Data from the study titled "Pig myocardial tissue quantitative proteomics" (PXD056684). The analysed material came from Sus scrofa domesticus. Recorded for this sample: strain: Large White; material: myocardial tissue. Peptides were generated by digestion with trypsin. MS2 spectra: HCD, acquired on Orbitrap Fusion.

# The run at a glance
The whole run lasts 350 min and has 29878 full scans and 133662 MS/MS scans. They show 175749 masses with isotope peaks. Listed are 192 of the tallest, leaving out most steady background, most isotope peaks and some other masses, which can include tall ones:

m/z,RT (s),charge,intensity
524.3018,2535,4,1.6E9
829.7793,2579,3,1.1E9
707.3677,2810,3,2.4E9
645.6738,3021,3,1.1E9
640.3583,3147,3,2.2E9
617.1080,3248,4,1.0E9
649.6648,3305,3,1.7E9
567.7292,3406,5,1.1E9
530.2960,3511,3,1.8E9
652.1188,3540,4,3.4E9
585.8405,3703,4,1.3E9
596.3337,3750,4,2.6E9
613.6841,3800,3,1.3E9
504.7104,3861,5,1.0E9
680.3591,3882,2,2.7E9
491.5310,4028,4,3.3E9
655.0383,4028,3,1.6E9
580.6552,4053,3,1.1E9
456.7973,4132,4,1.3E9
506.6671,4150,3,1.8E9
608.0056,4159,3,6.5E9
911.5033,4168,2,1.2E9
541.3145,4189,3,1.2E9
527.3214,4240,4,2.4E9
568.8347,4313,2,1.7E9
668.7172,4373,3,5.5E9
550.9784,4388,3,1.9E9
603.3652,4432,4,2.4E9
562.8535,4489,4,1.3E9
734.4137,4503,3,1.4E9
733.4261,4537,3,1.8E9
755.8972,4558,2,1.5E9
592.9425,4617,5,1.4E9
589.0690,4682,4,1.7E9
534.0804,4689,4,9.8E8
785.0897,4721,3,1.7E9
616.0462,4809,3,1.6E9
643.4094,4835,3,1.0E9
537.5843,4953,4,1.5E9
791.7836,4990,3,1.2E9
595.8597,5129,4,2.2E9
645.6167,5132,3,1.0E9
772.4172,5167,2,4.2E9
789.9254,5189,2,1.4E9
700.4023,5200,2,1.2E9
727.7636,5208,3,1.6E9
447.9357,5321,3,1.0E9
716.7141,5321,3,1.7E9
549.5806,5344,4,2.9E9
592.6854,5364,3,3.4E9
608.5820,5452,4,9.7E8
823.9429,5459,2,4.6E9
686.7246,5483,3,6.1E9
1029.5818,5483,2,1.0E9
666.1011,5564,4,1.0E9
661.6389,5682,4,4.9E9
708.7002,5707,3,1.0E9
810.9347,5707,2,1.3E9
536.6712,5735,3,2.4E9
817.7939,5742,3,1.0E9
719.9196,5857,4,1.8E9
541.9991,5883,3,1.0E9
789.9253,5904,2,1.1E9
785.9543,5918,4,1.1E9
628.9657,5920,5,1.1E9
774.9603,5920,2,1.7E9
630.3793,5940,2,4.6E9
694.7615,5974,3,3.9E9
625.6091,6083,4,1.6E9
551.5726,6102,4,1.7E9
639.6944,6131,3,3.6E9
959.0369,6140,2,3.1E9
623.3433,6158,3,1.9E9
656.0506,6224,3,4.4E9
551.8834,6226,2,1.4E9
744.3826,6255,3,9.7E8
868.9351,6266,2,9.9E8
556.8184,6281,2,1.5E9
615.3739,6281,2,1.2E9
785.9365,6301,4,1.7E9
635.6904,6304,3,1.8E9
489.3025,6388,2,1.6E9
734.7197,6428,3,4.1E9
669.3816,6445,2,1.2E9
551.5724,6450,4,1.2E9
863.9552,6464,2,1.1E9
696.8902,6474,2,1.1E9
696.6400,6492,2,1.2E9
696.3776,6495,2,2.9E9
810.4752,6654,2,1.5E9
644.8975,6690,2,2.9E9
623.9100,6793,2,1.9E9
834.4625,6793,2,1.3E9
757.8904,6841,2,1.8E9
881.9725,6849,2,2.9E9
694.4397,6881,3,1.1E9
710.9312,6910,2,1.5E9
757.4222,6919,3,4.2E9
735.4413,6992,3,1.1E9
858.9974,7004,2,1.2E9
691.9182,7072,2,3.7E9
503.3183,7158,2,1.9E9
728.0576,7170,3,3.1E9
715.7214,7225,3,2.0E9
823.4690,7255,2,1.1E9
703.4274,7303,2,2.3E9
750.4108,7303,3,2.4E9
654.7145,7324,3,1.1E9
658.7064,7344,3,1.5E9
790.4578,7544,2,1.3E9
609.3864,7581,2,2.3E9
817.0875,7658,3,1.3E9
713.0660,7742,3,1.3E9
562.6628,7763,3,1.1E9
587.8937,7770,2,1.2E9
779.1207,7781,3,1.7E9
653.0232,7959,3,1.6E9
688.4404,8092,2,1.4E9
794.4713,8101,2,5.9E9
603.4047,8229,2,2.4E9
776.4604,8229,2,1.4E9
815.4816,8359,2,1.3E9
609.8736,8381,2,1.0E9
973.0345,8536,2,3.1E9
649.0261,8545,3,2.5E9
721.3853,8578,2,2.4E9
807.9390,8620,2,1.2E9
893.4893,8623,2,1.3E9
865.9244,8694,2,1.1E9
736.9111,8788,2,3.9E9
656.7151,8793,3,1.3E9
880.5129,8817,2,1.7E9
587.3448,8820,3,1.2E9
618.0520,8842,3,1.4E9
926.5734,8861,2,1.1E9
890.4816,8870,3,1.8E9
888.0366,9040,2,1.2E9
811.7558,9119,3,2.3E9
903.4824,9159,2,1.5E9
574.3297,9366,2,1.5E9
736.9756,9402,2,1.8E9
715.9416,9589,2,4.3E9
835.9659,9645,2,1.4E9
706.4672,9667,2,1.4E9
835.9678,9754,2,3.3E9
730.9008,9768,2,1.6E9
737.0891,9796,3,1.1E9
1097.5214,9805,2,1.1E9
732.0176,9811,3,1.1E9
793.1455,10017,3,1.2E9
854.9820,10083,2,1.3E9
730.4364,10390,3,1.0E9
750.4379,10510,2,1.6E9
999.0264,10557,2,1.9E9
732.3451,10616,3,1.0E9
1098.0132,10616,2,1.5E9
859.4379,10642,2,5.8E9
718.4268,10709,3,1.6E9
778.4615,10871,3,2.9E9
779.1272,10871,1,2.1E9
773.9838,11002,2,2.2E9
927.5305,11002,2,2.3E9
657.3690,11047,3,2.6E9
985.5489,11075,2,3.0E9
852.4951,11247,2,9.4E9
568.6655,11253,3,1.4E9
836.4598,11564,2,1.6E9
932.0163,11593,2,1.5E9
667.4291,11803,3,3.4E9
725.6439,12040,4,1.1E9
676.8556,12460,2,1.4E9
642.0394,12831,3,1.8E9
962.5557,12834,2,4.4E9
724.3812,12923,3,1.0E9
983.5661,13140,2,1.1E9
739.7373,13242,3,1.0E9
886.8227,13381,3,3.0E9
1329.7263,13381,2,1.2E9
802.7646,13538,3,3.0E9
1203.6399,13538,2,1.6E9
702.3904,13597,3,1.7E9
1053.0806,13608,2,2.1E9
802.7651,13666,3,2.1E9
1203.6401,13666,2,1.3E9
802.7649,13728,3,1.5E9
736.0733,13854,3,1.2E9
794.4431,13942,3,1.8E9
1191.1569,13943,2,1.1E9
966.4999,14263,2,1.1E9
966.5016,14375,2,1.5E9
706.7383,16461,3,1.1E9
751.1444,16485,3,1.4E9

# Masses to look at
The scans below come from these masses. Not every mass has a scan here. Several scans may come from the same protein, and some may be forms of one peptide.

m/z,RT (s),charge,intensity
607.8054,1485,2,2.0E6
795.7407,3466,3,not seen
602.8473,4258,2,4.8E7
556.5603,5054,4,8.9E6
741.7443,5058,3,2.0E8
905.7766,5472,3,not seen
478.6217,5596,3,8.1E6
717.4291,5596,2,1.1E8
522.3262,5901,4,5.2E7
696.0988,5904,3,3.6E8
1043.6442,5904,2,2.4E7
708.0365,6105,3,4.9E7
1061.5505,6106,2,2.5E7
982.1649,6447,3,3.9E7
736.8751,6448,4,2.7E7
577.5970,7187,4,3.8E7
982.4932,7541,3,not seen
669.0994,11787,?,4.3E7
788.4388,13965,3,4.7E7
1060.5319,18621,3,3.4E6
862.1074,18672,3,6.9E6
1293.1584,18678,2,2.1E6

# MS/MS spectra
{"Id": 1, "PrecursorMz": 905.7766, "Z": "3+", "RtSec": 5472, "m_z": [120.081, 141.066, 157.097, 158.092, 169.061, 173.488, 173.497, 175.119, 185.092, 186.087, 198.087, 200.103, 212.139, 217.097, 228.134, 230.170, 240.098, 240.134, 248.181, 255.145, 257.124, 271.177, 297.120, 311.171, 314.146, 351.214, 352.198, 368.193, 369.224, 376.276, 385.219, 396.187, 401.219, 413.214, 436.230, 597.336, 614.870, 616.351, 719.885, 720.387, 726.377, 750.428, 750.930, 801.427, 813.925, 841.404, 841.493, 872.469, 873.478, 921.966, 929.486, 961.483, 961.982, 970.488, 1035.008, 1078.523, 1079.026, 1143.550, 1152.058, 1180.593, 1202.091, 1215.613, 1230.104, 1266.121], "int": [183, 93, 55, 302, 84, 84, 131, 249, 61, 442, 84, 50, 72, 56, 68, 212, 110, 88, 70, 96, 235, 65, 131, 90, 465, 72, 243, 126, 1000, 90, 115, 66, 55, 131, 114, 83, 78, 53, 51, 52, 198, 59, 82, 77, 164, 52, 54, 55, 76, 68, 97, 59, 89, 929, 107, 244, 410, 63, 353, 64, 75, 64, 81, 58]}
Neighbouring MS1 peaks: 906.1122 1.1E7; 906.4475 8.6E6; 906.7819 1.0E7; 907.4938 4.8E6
Best candidate: NAAGVFSEPSESTGAITVRDEVEPPR
ID confidence: very high, 99%
Protein: Titin (A0A8D1CN76)
Annotated peaks: immonium F 120.08, GV internal 157.10, a2 158.09, b2-17 169.06, y1 175.12, PS internal 185.09, b2 186.09, AAG internal 200.10, AGV internal 228.13, b3-17 240.10, y2-17 255.15, b3 257.12, b4-17 297.12, b4 314.15, y3-18 351.21, y3-17 352.20, y3 369.22, a5 385.22, b5-17 396.19, b5 413.21, y5 597.34, y13^2 719.89, y13^2 iso1 720.39, y6 726.38, y15^2 813.93, y7 841.40, y17^2 921.97, y18-18^2 961.48, y18-17^2 961.98, y18^2 970.49, y19^2 1035.01, y20^2 1078.52, y20^2 iso1 1079.03, y21-17^2 1143.55, y21^2 1152.06, y10-17 1180.59, y23^2 1230.10

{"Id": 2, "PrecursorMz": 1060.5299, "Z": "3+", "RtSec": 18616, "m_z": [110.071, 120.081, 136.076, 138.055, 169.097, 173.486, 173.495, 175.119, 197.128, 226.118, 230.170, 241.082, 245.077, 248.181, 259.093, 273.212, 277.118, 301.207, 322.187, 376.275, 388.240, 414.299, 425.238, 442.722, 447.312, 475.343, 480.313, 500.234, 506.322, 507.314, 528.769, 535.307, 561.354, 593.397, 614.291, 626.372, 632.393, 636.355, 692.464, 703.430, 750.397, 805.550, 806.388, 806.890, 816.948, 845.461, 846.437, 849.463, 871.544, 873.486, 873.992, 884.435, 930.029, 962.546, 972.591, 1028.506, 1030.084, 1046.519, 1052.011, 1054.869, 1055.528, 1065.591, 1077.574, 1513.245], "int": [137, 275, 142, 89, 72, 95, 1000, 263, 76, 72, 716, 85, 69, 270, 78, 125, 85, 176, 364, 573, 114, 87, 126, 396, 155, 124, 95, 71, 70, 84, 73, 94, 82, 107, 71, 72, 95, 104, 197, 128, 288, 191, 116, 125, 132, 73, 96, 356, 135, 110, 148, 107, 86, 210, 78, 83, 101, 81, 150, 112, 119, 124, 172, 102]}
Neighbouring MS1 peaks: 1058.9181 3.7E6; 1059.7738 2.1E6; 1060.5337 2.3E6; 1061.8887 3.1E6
Best candidate: [+229.1629]-ASFTNVIDTQFEVTGLVEDNRYEFR
ID confidence: very high, 99%
Protein: Titin (A0A8D1CN76)
Annotated peaks: immonium F 120.08, immonium Y 136.08, y1 175.12, y3^2 226.12, intact tag 230.17, a1 273.21, b1 301.21, y2 322.19, b2 388.24, y6^2 442.72, y7^2 500.23, a3 507.31, b3 535.31, y4 614.29, b4 636.36, b5 750.40, b6 849.46, y6 884.44, b7 962.55, y17^2 1052.01, b8 1077.57

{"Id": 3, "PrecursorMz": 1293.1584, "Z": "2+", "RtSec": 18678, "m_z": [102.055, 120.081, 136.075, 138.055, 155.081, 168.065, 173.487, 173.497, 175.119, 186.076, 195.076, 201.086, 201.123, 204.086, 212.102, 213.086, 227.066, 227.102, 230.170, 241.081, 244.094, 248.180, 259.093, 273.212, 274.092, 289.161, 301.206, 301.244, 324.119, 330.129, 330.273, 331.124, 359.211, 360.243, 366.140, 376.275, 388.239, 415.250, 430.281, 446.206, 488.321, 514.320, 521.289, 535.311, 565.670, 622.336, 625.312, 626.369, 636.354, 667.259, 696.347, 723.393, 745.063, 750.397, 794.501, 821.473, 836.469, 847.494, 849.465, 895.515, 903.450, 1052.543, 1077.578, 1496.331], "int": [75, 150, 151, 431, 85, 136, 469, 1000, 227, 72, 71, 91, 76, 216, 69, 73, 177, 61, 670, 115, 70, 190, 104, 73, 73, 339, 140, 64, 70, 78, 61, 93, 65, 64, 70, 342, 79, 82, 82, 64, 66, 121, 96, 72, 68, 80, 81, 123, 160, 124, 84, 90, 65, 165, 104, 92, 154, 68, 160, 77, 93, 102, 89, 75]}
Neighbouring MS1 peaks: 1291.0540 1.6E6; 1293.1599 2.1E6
Best candidate: [+229.1629]-ASFTNVIDTQFEVTGLVEDNR isolated at M+1
ID confidence: very high, 99%
Protein: Titin (A0A8D1CN76)
Annotated peaks: immonium E 102.06, immonium F 120.08, y1 175.12, intact tag 230.17, a1 273.21, y2 289.16, b1 301.21, a2 360.24, b2 388.24, b3 535.31, b4 636.35, b5 750.40, a6 821.47, b6 849.47, y8 903.45, b8 1077.58

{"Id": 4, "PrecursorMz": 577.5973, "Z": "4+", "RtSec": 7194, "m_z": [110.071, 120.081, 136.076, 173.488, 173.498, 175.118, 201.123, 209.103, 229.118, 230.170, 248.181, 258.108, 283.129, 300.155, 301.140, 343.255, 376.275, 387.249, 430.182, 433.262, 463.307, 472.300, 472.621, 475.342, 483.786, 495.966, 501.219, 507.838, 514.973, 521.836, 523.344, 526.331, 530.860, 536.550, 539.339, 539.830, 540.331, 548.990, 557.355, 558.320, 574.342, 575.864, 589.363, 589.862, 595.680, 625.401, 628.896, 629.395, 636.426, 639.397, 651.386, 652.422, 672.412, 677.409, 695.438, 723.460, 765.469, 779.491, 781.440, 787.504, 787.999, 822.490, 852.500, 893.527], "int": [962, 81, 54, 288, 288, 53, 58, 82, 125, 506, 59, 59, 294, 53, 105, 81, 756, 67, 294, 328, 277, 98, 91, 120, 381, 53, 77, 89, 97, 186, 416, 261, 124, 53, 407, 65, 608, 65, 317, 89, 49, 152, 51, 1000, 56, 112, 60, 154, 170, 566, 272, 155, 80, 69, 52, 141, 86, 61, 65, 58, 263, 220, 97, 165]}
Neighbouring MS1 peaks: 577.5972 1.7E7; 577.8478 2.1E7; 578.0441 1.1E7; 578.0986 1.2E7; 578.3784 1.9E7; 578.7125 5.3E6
Best candidate: [+229.1629]-YK[+229.1629]DTIVVHAGELFK[+229.1629]
ID confidence: very high, 99%
Protein: Titin (A0A8D1CN76)
Annotated peaks: immonium H 110.07, immonium F 120.08, immonium Y 136.08, HA internal 209.10, intact tag 230.17, AGE internal 258.11, GEL internal 300.16, y1 376.28, b3^2 433.26, b4^2 483.79, b9^3 495.97, b10^3 514.97, y2 523.34, b5^2 540.33, K[+229.1629]DT internal 574.34, b6^2 589.86, b12^3 595.68, y3 636.43, b7^2 639.40, y4 765.47, y5 822.49, y6 893.53

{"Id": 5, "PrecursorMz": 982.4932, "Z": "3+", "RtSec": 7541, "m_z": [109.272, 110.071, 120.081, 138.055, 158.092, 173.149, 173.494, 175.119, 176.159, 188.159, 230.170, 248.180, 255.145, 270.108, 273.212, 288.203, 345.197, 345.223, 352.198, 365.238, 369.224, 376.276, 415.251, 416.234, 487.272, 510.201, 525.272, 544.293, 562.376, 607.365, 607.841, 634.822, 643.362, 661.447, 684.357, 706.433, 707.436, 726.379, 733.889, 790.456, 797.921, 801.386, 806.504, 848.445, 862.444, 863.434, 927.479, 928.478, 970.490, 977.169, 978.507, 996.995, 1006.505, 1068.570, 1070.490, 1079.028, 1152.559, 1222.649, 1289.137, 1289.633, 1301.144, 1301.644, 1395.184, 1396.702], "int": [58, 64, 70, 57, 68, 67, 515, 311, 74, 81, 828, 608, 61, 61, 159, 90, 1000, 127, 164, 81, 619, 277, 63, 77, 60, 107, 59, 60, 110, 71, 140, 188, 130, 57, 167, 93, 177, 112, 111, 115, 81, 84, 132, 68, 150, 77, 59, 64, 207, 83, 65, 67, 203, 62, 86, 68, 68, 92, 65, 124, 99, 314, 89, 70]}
Compared with scan 1, this peptide measures about 230.15 Da heavier. Recurring here: scan 1's y1, y3, y6 and y18^2. Moved by the same mass: scan 1's b2 to 416.23, b3 to 487.27, b4 to 544.29, b5 to 643.36.
Best candidate: [+229.1629]-N[+0.9840]AAGVFSEPSESTGAITVRDEVEPPR
ID confidence: high, 90%
Protein: Titin (A0A8D1CN76)
Annotated peaks: immonium F 120.08, y1-17 158.09, y1 175.12, intact tag 230.17, y2-17 255.15, b1 345.20, y3-17 352.20, y3 369.22, b2 416.23, b3 487.27, b4 544.29, b5 643.36, y6 726.38, y18^2 970.49, a8 978.51, b8 1006.51, b23^2 1289.14, b23^2 iso1 1289.63, y25^2 1301.14

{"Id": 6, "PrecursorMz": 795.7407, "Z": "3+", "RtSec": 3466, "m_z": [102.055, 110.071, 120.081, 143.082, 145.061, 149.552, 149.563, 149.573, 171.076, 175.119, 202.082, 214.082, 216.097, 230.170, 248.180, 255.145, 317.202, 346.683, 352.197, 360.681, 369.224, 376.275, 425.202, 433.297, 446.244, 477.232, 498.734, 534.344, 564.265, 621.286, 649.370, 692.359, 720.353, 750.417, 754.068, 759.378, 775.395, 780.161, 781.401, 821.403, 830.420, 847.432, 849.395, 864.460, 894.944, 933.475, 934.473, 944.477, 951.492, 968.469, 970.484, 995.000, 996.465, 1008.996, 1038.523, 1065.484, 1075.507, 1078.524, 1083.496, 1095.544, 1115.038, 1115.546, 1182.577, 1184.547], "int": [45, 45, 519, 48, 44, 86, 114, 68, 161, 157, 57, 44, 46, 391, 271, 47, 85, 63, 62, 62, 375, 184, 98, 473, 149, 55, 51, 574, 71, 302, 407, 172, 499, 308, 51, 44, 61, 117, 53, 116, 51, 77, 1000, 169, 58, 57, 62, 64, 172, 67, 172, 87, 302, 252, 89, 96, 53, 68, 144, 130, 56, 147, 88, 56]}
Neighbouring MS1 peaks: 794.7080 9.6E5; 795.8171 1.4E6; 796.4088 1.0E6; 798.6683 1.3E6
Relative to scan 1, the neutral mass is about 330.11 Da lighter. The peaks in common include scan 1's y1, y3 and y18^2.
Best candidate: [+229.1629]-SEPSESTGAITVRDEVEPPR
ID confidence: high, 90%
Protein: Titin (A0A8D1CN76)
Annotated peaks: immonium E 102.06, y1 175.12, intact tag 230.17, y2-17 255.15, b1 317.20, y3-17 352.20, y3 369.22, b2 446.24, b5 759.38, b14^2 830.42, b15^2 894.94, b16^2 944.48, y18^2 970.48, b17^2 1009.00, b9 1075.51

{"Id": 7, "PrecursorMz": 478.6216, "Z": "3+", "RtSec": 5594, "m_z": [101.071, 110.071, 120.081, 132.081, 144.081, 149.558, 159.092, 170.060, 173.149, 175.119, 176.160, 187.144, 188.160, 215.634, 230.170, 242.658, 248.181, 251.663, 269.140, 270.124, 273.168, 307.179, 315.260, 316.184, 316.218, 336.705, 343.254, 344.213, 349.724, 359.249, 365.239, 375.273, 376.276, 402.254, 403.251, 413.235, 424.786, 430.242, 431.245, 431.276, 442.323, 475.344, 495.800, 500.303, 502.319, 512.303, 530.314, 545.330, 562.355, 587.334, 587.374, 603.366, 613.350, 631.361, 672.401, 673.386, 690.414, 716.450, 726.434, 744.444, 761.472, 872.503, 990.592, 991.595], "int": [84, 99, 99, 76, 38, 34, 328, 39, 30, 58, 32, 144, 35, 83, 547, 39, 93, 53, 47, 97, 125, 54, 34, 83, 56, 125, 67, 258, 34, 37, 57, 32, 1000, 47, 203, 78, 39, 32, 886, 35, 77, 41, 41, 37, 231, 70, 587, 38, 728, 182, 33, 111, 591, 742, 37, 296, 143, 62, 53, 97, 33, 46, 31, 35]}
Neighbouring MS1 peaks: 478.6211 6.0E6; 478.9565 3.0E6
Best candidate: [+229.1629]-NSVTLQWK[+229.1629]
ID confidence: very high, 99%
Protein: Titin (A0A8D1CN76)
Annotated peaks: immonium Q 101.07, immonium W 159.09, intact tag 230.17, y2-17^2 273.17, a1 316.22, b1 344.21, y1-17 359.25, y1 376.28, y4^2 402.25, a2 403.25, b2-18 413.24, b2 431.25, b3-18 512.30, b3 530.31, y2-17 545.33, y2 562.36, a4 603.37, b4-18 613.35, b4 631.36, y3-18 672.40, y3-17 673.39, y3 690.41, a5 716.45, b5-18 726.43, b5 744.44, b6 872.50

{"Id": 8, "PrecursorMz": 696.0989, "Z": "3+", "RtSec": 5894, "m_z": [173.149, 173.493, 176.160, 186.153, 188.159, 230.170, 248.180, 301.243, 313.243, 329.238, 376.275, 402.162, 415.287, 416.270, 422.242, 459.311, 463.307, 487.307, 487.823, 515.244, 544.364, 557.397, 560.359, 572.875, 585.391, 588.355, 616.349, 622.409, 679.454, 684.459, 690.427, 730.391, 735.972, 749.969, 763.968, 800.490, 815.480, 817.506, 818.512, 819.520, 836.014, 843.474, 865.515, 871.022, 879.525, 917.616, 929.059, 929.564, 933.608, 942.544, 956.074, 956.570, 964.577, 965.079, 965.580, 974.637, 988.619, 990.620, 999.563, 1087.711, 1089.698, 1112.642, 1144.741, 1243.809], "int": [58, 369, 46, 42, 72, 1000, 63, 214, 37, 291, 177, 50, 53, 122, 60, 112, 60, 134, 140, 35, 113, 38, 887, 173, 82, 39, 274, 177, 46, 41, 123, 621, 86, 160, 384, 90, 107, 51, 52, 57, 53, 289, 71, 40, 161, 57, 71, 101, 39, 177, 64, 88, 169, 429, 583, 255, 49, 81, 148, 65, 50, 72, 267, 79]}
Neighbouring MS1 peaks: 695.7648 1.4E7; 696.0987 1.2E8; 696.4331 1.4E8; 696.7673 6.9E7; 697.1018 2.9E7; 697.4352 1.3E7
Best candidate: [+229.1629]-VSAENIVGIGK[+229.1629]PSK[+229.1629]
ID confidence: very high, 99%
Protein: Titin (A0A8D1CN76)
Annotated peaks: intact tag 230.17, a1 301.24, b1 329.24, y1 376.28, SAEN internal 402.16, GK[+229.1629] internal 415.29, b2 416.27, y4^2 459.31, y2 463.31, b3 487.31, y5^2 487.82, y6^2 544.36, y3 560.36, y7^2 572.88, GIGK[+229.1629] internal 585.39, a4 588.36, b4 616.35, y8^2 622.41, parent-17^3 690.43, b5 730.39, y10^2 735.97, b11^2 763.97, y11^2 800.49, a6 815.48, y12^2 836.01, b6 843.47, y13-17^2 871.02, y13^2 879.53, y4 917.62, b7 942.54, y5 974.64, b8 999.56, b9 1112.64, y7 1144.74, y8 1243.81

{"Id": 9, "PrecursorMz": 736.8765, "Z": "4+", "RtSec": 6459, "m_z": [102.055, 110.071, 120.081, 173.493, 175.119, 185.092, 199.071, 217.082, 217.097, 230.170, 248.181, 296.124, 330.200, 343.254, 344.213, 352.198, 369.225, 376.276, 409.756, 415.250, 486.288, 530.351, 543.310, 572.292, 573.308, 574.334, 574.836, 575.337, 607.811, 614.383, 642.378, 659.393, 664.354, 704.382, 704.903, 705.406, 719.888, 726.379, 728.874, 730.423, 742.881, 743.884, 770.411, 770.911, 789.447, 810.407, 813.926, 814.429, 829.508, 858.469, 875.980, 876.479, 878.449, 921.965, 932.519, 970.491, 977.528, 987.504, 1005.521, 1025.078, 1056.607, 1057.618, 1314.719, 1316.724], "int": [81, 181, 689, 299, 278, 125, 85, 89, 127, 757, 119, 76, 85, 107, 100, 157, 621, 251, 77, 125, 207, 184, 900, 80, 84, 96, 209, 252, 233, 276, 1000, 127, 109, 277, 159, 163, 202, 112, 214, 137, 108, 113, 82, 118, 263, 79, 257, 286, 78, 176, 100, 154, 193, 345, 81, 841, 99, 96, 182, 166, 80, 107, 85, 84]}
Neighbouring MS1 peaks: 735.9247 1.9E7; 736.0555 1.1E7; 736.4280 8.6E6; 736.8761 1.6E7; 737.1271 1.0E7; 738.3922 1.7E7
Against scan 1, the neutral mass is about 229.17 Da heavier. Recurring here: scan 1's y1, y3, y6, y13^2, y15^2, y17^2 and y18^2. Moved by the same mass: scan 1's b2 to 415.25, b3 to 486.29, b4 to 543.31, b5 to 642.38.
Best candidate: [+229.1629]-NAAGVFSEPSESTGAITVRDEVEPPR
ID confidence: very high, 99%
Protein: Titin (A0A8D1CN76)
Annotated peaks: immonium E 102.06, immonium F 120.08, y1 175.12, PS internal 185.09, SE-18 internal 199.07, SE internal 217.08, intact tag 230.17, b1 344.21, y3-17 352.20, y3 369.23, b2 415.25, b3 486.29, b4 543.31, a5 614.38, b5 642.38, y13^2 719.89, y6 726.38, y14^2 770.41, y14^2 iso1 770.91, b6 789.45, y15^2 813.93, y15^2 iso1 814.43, b7-18 858.47, b7 876.48, y16^2 878.45, y17^2 921.97, y18^2 970.49, a8 977.53, b8-18 987.50, b8 1005.52

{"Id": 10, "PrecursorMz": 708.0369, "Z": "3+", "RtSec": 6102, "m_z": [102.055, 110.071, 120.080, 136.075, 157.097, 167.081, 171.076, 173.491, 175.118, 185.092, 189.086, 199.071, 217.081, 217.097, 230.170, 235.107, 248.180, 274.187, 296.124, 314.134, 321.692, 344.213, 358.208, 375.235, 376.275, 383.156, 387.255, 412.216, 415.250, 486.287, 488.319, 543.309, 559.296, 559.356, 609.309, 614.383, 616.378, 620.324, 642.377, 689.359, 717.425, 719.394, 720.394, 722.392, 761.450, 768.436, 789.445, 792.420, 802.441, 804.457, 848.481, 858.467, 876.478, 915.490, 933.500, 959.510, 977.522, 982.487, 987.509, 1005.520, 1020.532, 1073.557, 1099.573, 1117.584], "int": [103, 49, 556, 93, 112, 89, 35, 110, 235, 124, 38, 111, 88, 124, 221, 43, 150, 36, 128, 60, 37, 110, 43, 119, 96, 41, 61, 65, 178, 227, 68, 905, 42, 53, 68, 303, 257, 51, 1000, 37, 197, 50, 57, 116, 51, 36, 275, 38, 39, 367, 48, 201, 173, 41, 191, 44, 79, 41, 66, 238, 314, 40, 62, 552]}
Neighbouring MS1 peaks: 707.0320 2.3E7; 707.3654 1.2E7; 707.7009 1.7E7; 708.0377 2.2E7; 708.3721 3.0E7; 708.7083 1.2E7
Compared with scan 9, this peptide measures about 822.39 Da lighter. The peaks in common include scan 9's b2, b3, b4, b5, b6, b7, b8 and y1. Moved by the same mass, divided by the ion's charge: scan 9's y18^2 to 559.30 (y11^2 here).
Best candidate: [+229.1629]-NAAGVFSEPSESTGAITVR
ID confidence: very high, 99%
Protein: Titin (A0A8D1CN76)
Annotated peaks: immonium E 102.06, immonium F 120.08, GV internal 157.10, PS-18 internal 167.08, ST-18 internal 171.08, y1 175.12, PS internal 185.09, ST internal 189.09, SE-18 internal 199.07, SE internal 217.08, FS-18 internal 217.10, intact tag 230.17, FS internal 235.11, y2 274.19, SEP-18 internal 296.12, SEP internal 314.13, b1 344.21, y3-17 358.21, y3 375.24, a2 387.26, b2 415.25, b3 486.29, y4 488.32, b4 543.31, y11^2 559.30, y5 559.36, a5 614.38, y6 616.38, b5 642.38, y7 717.43, a6 761.45, b6 789.45, y8 804.46, a7 848.48, b7-18 858.47, b7 876.48, y9-18 915.49, y9 933.50, a8 977.52, b8-18 987.51, b8 1005.52, y10 1020.53, y11-18 1099.57, y11 1117.58

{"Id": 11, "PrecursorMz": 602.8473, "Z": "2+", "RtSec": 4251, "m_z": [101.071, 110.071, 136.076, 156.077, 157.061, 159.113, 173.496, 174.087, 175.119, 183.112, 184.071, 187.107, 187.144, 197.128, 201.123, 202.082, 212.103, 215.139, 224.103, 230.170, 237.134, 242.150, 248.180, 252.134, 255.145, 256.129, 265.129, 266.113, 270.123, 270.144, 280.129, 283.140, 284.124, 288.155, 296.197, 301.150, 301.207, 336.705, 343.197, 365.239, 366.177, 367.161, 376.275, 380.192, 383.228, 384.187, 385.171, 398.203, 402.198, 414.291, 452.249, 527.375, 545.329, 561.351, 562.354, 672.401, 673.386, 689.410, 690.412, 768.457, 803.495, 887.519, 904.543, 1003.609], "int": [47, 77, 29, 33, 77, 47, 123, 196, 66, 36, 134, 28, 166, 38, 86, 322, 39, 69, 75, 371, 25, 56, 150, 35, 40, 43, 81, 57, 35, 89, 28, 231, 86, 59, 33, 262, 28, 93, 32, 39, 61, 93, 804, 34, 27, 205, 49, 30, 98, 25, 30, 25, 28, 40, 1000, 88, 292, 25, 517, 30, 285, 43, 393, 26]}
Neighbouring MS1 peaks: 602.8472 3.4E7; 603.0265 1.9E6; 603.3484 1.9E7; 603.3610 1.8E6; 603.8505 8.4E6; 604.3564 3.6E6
Relative to scan 7, the neutral mass is about 229.16 Da lighter. Recurring here: that scan's y1, y2 and y3. Shifted by that mass: that scan's b2 to 202.08, b3 to 301.15, b4 to 402.20.
Best candidate: NSVTLQWK[+229.1629]
ID confidence: very high, 99%
Protein: Titin (A0A8D1CN76)
Annotated peaks: immonium Q 101.07, SV-28 internal 159.11, a2 174.09, VT-18 internal 183.11, b2-18 184.07, SV internal 187.11, TL-28 internal 187.14, TL-18 internal 197.13, VT internal 201.12, b2 202.08, TL internal 215.14, intact tag 230.17, LQ internal 242.15, SVT-18 internal 270.14, b3-18 283.14, b3-17 284.12, SVT internal 288.16, b3 301.15, TLQ internal 343.20, y1 376.28, b4-18 384.19, b4-17 385.17, b4 402.20, y2-17 545.33, y2 562.35, y3-18 672.40, y3-17 673.39, y3 690.41, y4 803.50, y5-17 887.52, y5 904.54, y6 1003.61

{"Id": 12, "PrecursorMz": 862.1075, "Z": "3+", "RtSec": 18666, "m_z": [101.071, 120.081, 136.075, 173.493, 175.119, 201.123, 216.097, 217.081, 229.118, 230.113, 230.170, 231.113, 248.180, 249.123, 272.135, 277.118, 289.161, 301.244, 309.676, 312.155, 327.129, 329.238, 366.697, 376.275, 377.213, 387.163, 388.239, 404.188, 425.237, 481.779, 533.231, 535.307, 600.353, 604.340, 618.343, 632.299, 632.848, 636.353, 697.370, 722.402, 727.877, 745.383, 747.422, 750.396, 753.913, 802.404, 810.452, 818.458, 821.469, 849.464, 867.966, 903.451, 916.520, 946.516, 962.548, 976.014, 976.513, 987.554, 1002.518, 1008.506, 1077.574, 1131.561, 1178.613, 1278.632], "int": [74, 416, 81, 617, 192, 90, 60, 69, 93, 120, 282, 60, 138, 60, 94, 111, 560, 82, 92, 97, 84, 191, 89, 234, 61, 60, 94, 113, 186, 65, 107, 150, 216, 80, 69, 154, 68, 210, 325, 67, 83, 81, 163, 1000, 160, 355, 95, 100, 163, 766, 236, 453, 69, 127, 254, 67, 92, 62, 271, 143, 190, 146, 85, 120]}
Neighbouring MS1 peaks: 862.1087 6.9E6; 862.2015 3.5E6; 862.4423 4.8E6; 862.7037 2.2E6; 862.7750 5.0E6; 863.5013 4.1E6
Relative to scan 2, this peptide measures about 595.27 Da lighter. Recurring here: scan 2's b2, b3, b4, b5, b6, b7, b8 and y1. Shifted by that mass: that scan's y6 to 289.16 (y2 here).
Best candidate: [+229.1629]-ASFTNVIDTQFEVTGLVEDNR
ID confidence: very high, 99%
Protein: Titin (A0A8D1CN76)
Annotated peaks: immonium Q 101.07, immonium F 120.08, y1 175.12, VT internal 201.12, TN internal 216.10, DT internal 217.08, ID internal 229.12, TQ internal 230.11, intact tag 230.17, FT-18 internal 231.11, FT internal 249.12, y2-17 272.14, FE internal 277.12, y2 289.16, y3-17 387.16, b2 388.24, y3 404.19, y4 533.23, b3 535.31, b4-18 618.34, y5 632.30, b4 636.35, a5 722.40, y6 745.38, b5 750.40, y7 802.40, a6 821.47, b6 849.46, y8 903.45, b7 962.55, y9 1002.52, b8 1077.57, y10 1131.56, b9 1178.61, y11 1278.63

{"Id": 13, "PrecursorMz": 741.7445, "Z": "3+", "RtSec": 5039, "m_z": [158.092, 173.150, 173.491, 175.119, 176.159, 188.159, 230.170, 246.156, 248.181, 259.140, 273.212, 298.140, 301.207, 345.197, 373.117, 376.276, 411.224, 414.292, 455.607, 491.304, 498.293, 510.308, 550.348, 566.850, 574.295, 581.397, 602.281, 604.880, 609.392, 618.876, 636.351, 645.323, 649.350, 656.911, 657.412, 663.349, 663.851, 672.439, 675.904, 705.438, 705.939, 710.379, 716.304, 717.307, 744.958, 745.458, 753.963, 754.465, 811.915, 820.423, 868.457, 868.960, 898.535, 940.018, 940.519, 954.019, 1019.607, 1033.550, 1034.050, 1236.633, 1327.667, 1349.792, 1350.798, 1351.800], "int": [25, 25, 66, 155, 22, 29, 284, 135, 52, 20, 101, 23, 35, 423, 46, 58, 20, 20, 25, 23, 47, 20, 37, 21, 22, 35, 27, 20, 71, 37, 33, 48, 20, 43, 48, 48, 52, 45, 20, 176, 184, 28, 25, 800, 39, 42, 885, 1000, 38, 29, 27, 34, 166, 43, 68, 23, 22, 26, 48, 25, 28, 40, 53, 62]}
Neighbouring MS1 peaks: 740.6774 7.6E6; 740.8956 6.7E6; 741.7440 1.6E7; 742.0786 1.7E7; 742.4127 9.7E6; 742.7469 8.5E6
Best candidate: [+229.1629]-DPC[+57.0215]DPPGK[+229.1629]PEAIIVTR
ID confidence: very high, 99%
Protein: Titin (A0A8D1CN76)
Annotated peaks: y1-17 158.09, y1 175.12, intact tag 230.17, y2-17 259.14, PEA internal 298.14, y5^2 301.21, b1 345.20, PC[+57.0215]D internal 373.12, PEAI internal 411.22, b3 602.28, PPGK[+229.1629] internal 609.39, y10^2 656.91, y10^2 iso1 657.41, b8^2 663.35, b8^2 iso1 663.85, y6 672.44, y11^2 705.44, y11^2 iso1 705.94, b4 717.31, y12-18^2 744.96, y12-18^2 iso1 745.46, y12^2 753.96, y12^2 iso1 754.47, b11^2 811.92, b12^2 868.46, b12^2 iso1 868.96, y8 898.54, y15^2 940.02, y15^2 iso1 940.52

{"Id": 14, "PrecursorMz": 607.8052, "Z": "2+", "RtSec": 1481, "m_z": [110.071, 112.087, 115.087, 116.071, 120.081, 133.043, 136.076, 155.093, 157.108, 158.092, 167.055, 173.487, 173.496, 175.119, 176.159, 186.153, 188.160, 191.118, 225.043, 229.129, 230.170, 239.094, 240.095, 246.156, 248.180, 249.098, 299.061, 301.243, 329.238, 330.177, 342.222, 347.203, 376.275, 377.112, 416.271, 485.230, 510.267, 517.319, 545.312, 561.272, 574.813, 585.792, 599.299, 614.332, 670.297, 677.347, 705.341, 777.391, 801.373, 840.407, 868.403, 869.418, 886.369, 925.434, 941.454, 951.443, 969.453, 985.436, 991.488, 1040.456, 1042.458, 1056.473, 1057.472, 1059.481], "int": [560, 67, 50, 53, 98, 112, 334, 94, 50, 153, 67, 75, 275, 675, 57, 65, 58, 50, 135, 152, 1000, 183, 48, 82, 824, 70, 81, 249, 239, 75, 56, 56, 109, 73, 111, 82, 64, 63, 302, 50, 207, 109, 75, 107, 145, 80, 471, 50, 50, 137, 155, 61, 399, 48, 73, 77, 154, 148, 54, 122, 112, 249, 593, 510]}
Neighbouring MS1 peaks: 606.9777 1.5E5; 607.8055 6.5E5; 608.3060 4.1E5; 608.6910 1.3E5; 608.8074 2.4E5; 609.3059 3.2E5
Best candidate: [+229.1629]-VSEC[+57.0215]YTAR
ID confidence: very high, 99%
Protein: Titin (A0A8D1CN76)
Annotated peaks: immonium R-17 112.09, immonium C(cam) 133.04, immonium Y 136.08, y1-18 157.11, y1-17 158.09, y1 175.12, y2-17 229.13, intact tag 230.17, y2 246.16, a1 301.24, b1 329.24, y3-17 330.18, y3 347.20, SEC[+57.0215] internal 377.11, b2 416.27, y4 510.27, a3 517.32, b3 545.31, y5 670.30, a4 677.35, b4 705.34, a5 840.41, b5 868.40, y7 886.37, a6 941.45, b6-18 951.44, b6 969.45

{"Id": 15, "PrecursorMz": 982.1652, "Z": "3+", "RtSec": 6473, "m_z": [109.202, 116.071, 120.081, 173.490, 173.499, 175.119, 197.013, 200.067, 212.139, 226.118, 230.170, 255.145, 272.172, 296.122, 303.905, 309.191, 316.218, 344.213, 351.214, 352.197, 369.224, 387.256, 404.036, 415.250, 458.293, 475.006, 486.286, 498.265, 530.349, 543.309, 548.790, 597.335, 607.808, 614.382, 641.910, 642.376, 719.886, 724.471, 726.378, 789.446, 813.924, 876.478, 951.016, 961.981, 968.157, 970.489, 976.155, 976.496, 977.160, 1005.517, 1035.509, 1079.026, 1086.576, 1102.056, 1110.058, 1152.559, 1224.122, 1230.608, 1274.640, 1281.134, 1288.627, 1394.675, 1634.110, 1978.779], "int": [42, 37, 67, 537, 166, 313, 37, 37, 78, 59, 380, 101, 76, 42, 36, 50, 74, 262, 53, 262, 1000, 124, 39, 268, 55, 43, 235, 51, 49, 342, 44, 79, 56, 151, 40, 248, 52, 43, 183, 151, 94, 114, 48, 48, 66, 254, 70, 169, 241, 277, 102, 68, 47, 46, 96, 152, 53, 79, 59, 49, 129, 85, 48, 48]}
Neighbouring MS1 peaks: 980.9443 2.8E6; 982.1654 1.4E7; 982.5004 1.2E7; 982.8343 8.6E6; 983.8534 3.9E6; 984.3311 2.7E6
Same neutral mass as scan 9, in a different charge state and at about the same time. Recurring here: that scan's b7, b8, y1, y3, y6, y13^2, y15^2 and y18^2.
Best candidate: [+229.1629]-NAAGVFSEPSESTGAITVRDEVEPPR
ID confidence: very high, 99%
Protein: Titin (A0A8D1CN76)
Annotated peaks: immonium F 120.08, y1 175.12, intact tag 230.17, y2-17 255.15, y2 272.17, a1 316.22, b1 344.21, y3-18 351.21, y3-17 352.20, y3 369.22, a2 387.26, b2 415.25, a3 458.29, b3 486.29, y4 498.27, b4 543.31, y9^2 548.79, y5 597.34, a5 614.38, b5 642.38, y13^2 719.89, y6 726.38, b6 789.45, y15^2 813.92, b7 876.48, y18-17^2 961.98, y18^2 970.49, parent-18^3 976.16, parent-17^3 976.50, b8 1005.52, b20^2 1110.06, b22^2 1224.12, b23^2 1288.63

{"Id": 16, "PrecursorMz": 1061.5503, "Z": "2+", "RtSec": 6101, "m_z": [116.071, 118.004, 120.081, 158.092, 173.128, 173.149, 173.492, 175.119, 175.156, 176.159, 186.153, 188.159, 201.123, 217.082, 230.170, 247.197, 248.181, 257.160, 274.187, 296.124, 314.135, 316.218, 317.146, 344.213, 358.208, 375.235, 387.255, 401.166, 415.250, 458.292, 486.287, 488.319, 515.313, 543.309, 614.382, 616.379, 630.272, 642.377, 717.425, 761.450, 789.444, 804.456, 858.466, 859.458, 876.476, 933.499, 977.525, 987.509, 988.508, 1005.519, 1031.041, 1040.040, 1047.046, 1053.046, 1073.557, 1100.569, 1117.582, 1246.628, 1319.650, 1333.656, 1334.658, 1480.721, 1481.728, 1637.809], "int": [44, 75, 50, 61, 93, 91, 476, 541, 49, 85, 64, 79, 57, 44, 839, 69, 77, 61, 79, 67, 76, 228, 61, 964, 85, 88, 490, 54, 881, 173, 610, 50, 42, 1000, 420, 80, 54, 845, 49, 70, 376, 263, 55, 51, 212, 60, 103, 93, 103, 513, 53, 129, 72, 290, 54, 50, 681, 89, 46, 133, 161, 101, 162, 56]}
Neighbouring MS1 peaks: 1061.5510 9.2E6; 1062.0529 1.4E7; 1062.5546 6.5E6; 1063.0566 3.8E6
Same neutral mass as scan 10, at another charge and at about the same time. Shared peaks include scan 10's y2, y3, y4, y6, y7, y8, y9 and y11.
Best candidate: [+229.1629]-NAAGVFSEPSESTGAITVR
ID confidence: very high, 99%
Protein: Titin (A0A8D1CN76)
Annotated peaks: immonium F 120.08, y1-17 158.09, TV-28 internal 173.13, y1 175.12, TV internal 201.12, SE internal 217.08, intact tag 230.17, y2-17 257.16, y2 274.19, SEP-18 internal 296.12, SEP internal 314.14, a1 316.22, STGA internal 317.15, b1 344.21, y3-17 358.21, y3 375.24, a2 387.26, SEPS internal 401.17, b2 415.25, a3 458.29, b3 486.29, y4 488.32, a4 515.31, b4 543.31, a5 614.38, y6 616.38, b5 642.38, y7 717.43, a6 761.45, b6 789.44, y8 804.46, b7-18 858.47, b7-17 859.46, b7 876.48, y9 933.50, a8 977.53, b8-18 987.51, b8-18 iso1 988.51, b8 1005.52, parent-17^2 1053.05, y11 1117.58, y12 1246.63, y13 1333.66, y13 iso1 1334.66, y14 1480.72, y14 iso1 1481.73

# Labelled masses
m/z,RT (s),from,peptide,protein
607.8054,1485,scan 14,[+229.1629]-VSEC[+57.0215]YTAR,Titin (A0A8D1CN76)
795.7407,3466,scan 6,[+229.1629]-SEPSESTGAITVRDEVEPPR,Titin (A0A8D1CN76)
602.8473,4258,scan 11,NSVTLQWK[+229.1629],Titin (A0A8D1CN76)
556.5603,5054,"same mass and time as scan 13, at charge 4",[+229.1629]-DPC[+57.0215]DPPGK[+229.1629]PEAIIVTR,Titin (A0A8D1CN76)
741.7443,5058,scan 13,[+229.1629]-DPC[+57.0215]DPPGK[+229.1629]PEAIIVTR,Titin (A0A8D1CN76)
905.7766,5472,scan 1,NAAGVFSEPSESTGAITVRDEVEPPR,Titin (A0A8D1CN76)
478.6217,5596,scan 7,[+229.1629]-NSVTLQWK[+229.1629],Titin (A0A8D1CN76)
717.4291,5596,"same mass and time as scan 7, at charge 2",[+229.1629]-NSVTLQWK[+229.1629],Titin (A0A8D1CN76)
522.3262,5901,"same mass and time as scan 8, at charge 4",[+229.1629]-VSAENIVGIGK[+229.1629]PSK[+229.1629],Titin (A0A8D1CN76)
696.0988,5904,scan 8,[+229.1629]-VSAENIVGIGK[+229.1629]PSK[+229.1629],Titin (A0A8D1CN76)
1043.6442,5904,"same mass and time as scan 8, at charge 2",[+229.1629]-VSAENIVGIGK[+229.1629]PSK[+229.1629],Titin (A0A8D1CN76)
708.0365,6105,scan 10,[+229.1629]-NAAGVFSEPSESTGAITVR,Titin (A0A8D1CN76)
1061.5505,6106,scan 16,[+229.1629]-NAAGVFSEPSESTGAITVR,Titin (A0A8D1CN76)
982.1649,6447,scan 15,[+229.1629]-NAAGVFSEPSESTGAITVRDEVEPPR,Titin (A0A8D1CN76)
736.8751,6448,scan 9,[+229.1629]-NAAGVFSEPSESTGAITVRDEVEPPR,Titin (A0A8D1CN76)
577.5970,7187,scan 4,[+229.1629]-YK[+229.1629]DTIVVHAGELFK[+229.1629],Titin (A0A8D1CN76)
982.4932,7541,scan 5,[+229.1629]-N[+0.9840]AAGVFSEPSESTGAITVRDEVEPPR,Titin (A0A8D1CN76)
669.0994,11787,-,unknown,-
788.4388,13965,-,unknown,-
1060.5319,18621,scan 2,[+229.1629]-ASFTNVIDTQFEVTGLVEDNRYEFR,Titin (A0A8D1CN76)
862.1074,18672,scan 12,[+229.1629]-ASFTNVIDTQFEVTGLVEDNR,Titin (A0A8D1CN76)
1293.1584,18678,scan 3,[+229.1629]-ASFTNVIDTQFEVTGLVEDNR isolated at M+1,Titin (A0A8D1CN76)

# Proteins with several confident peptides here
- Scans 1, 2, 3, 4, 5, 6, 7, 8, 9, 10, 11, 12, 13, 14, 15 and 16: 10 peptides of Titin (A0A8D1CN76). These scans cover residues 16012-16057, 16085-16109, 16114-16139 and 16146-16159 of its 27023 residues.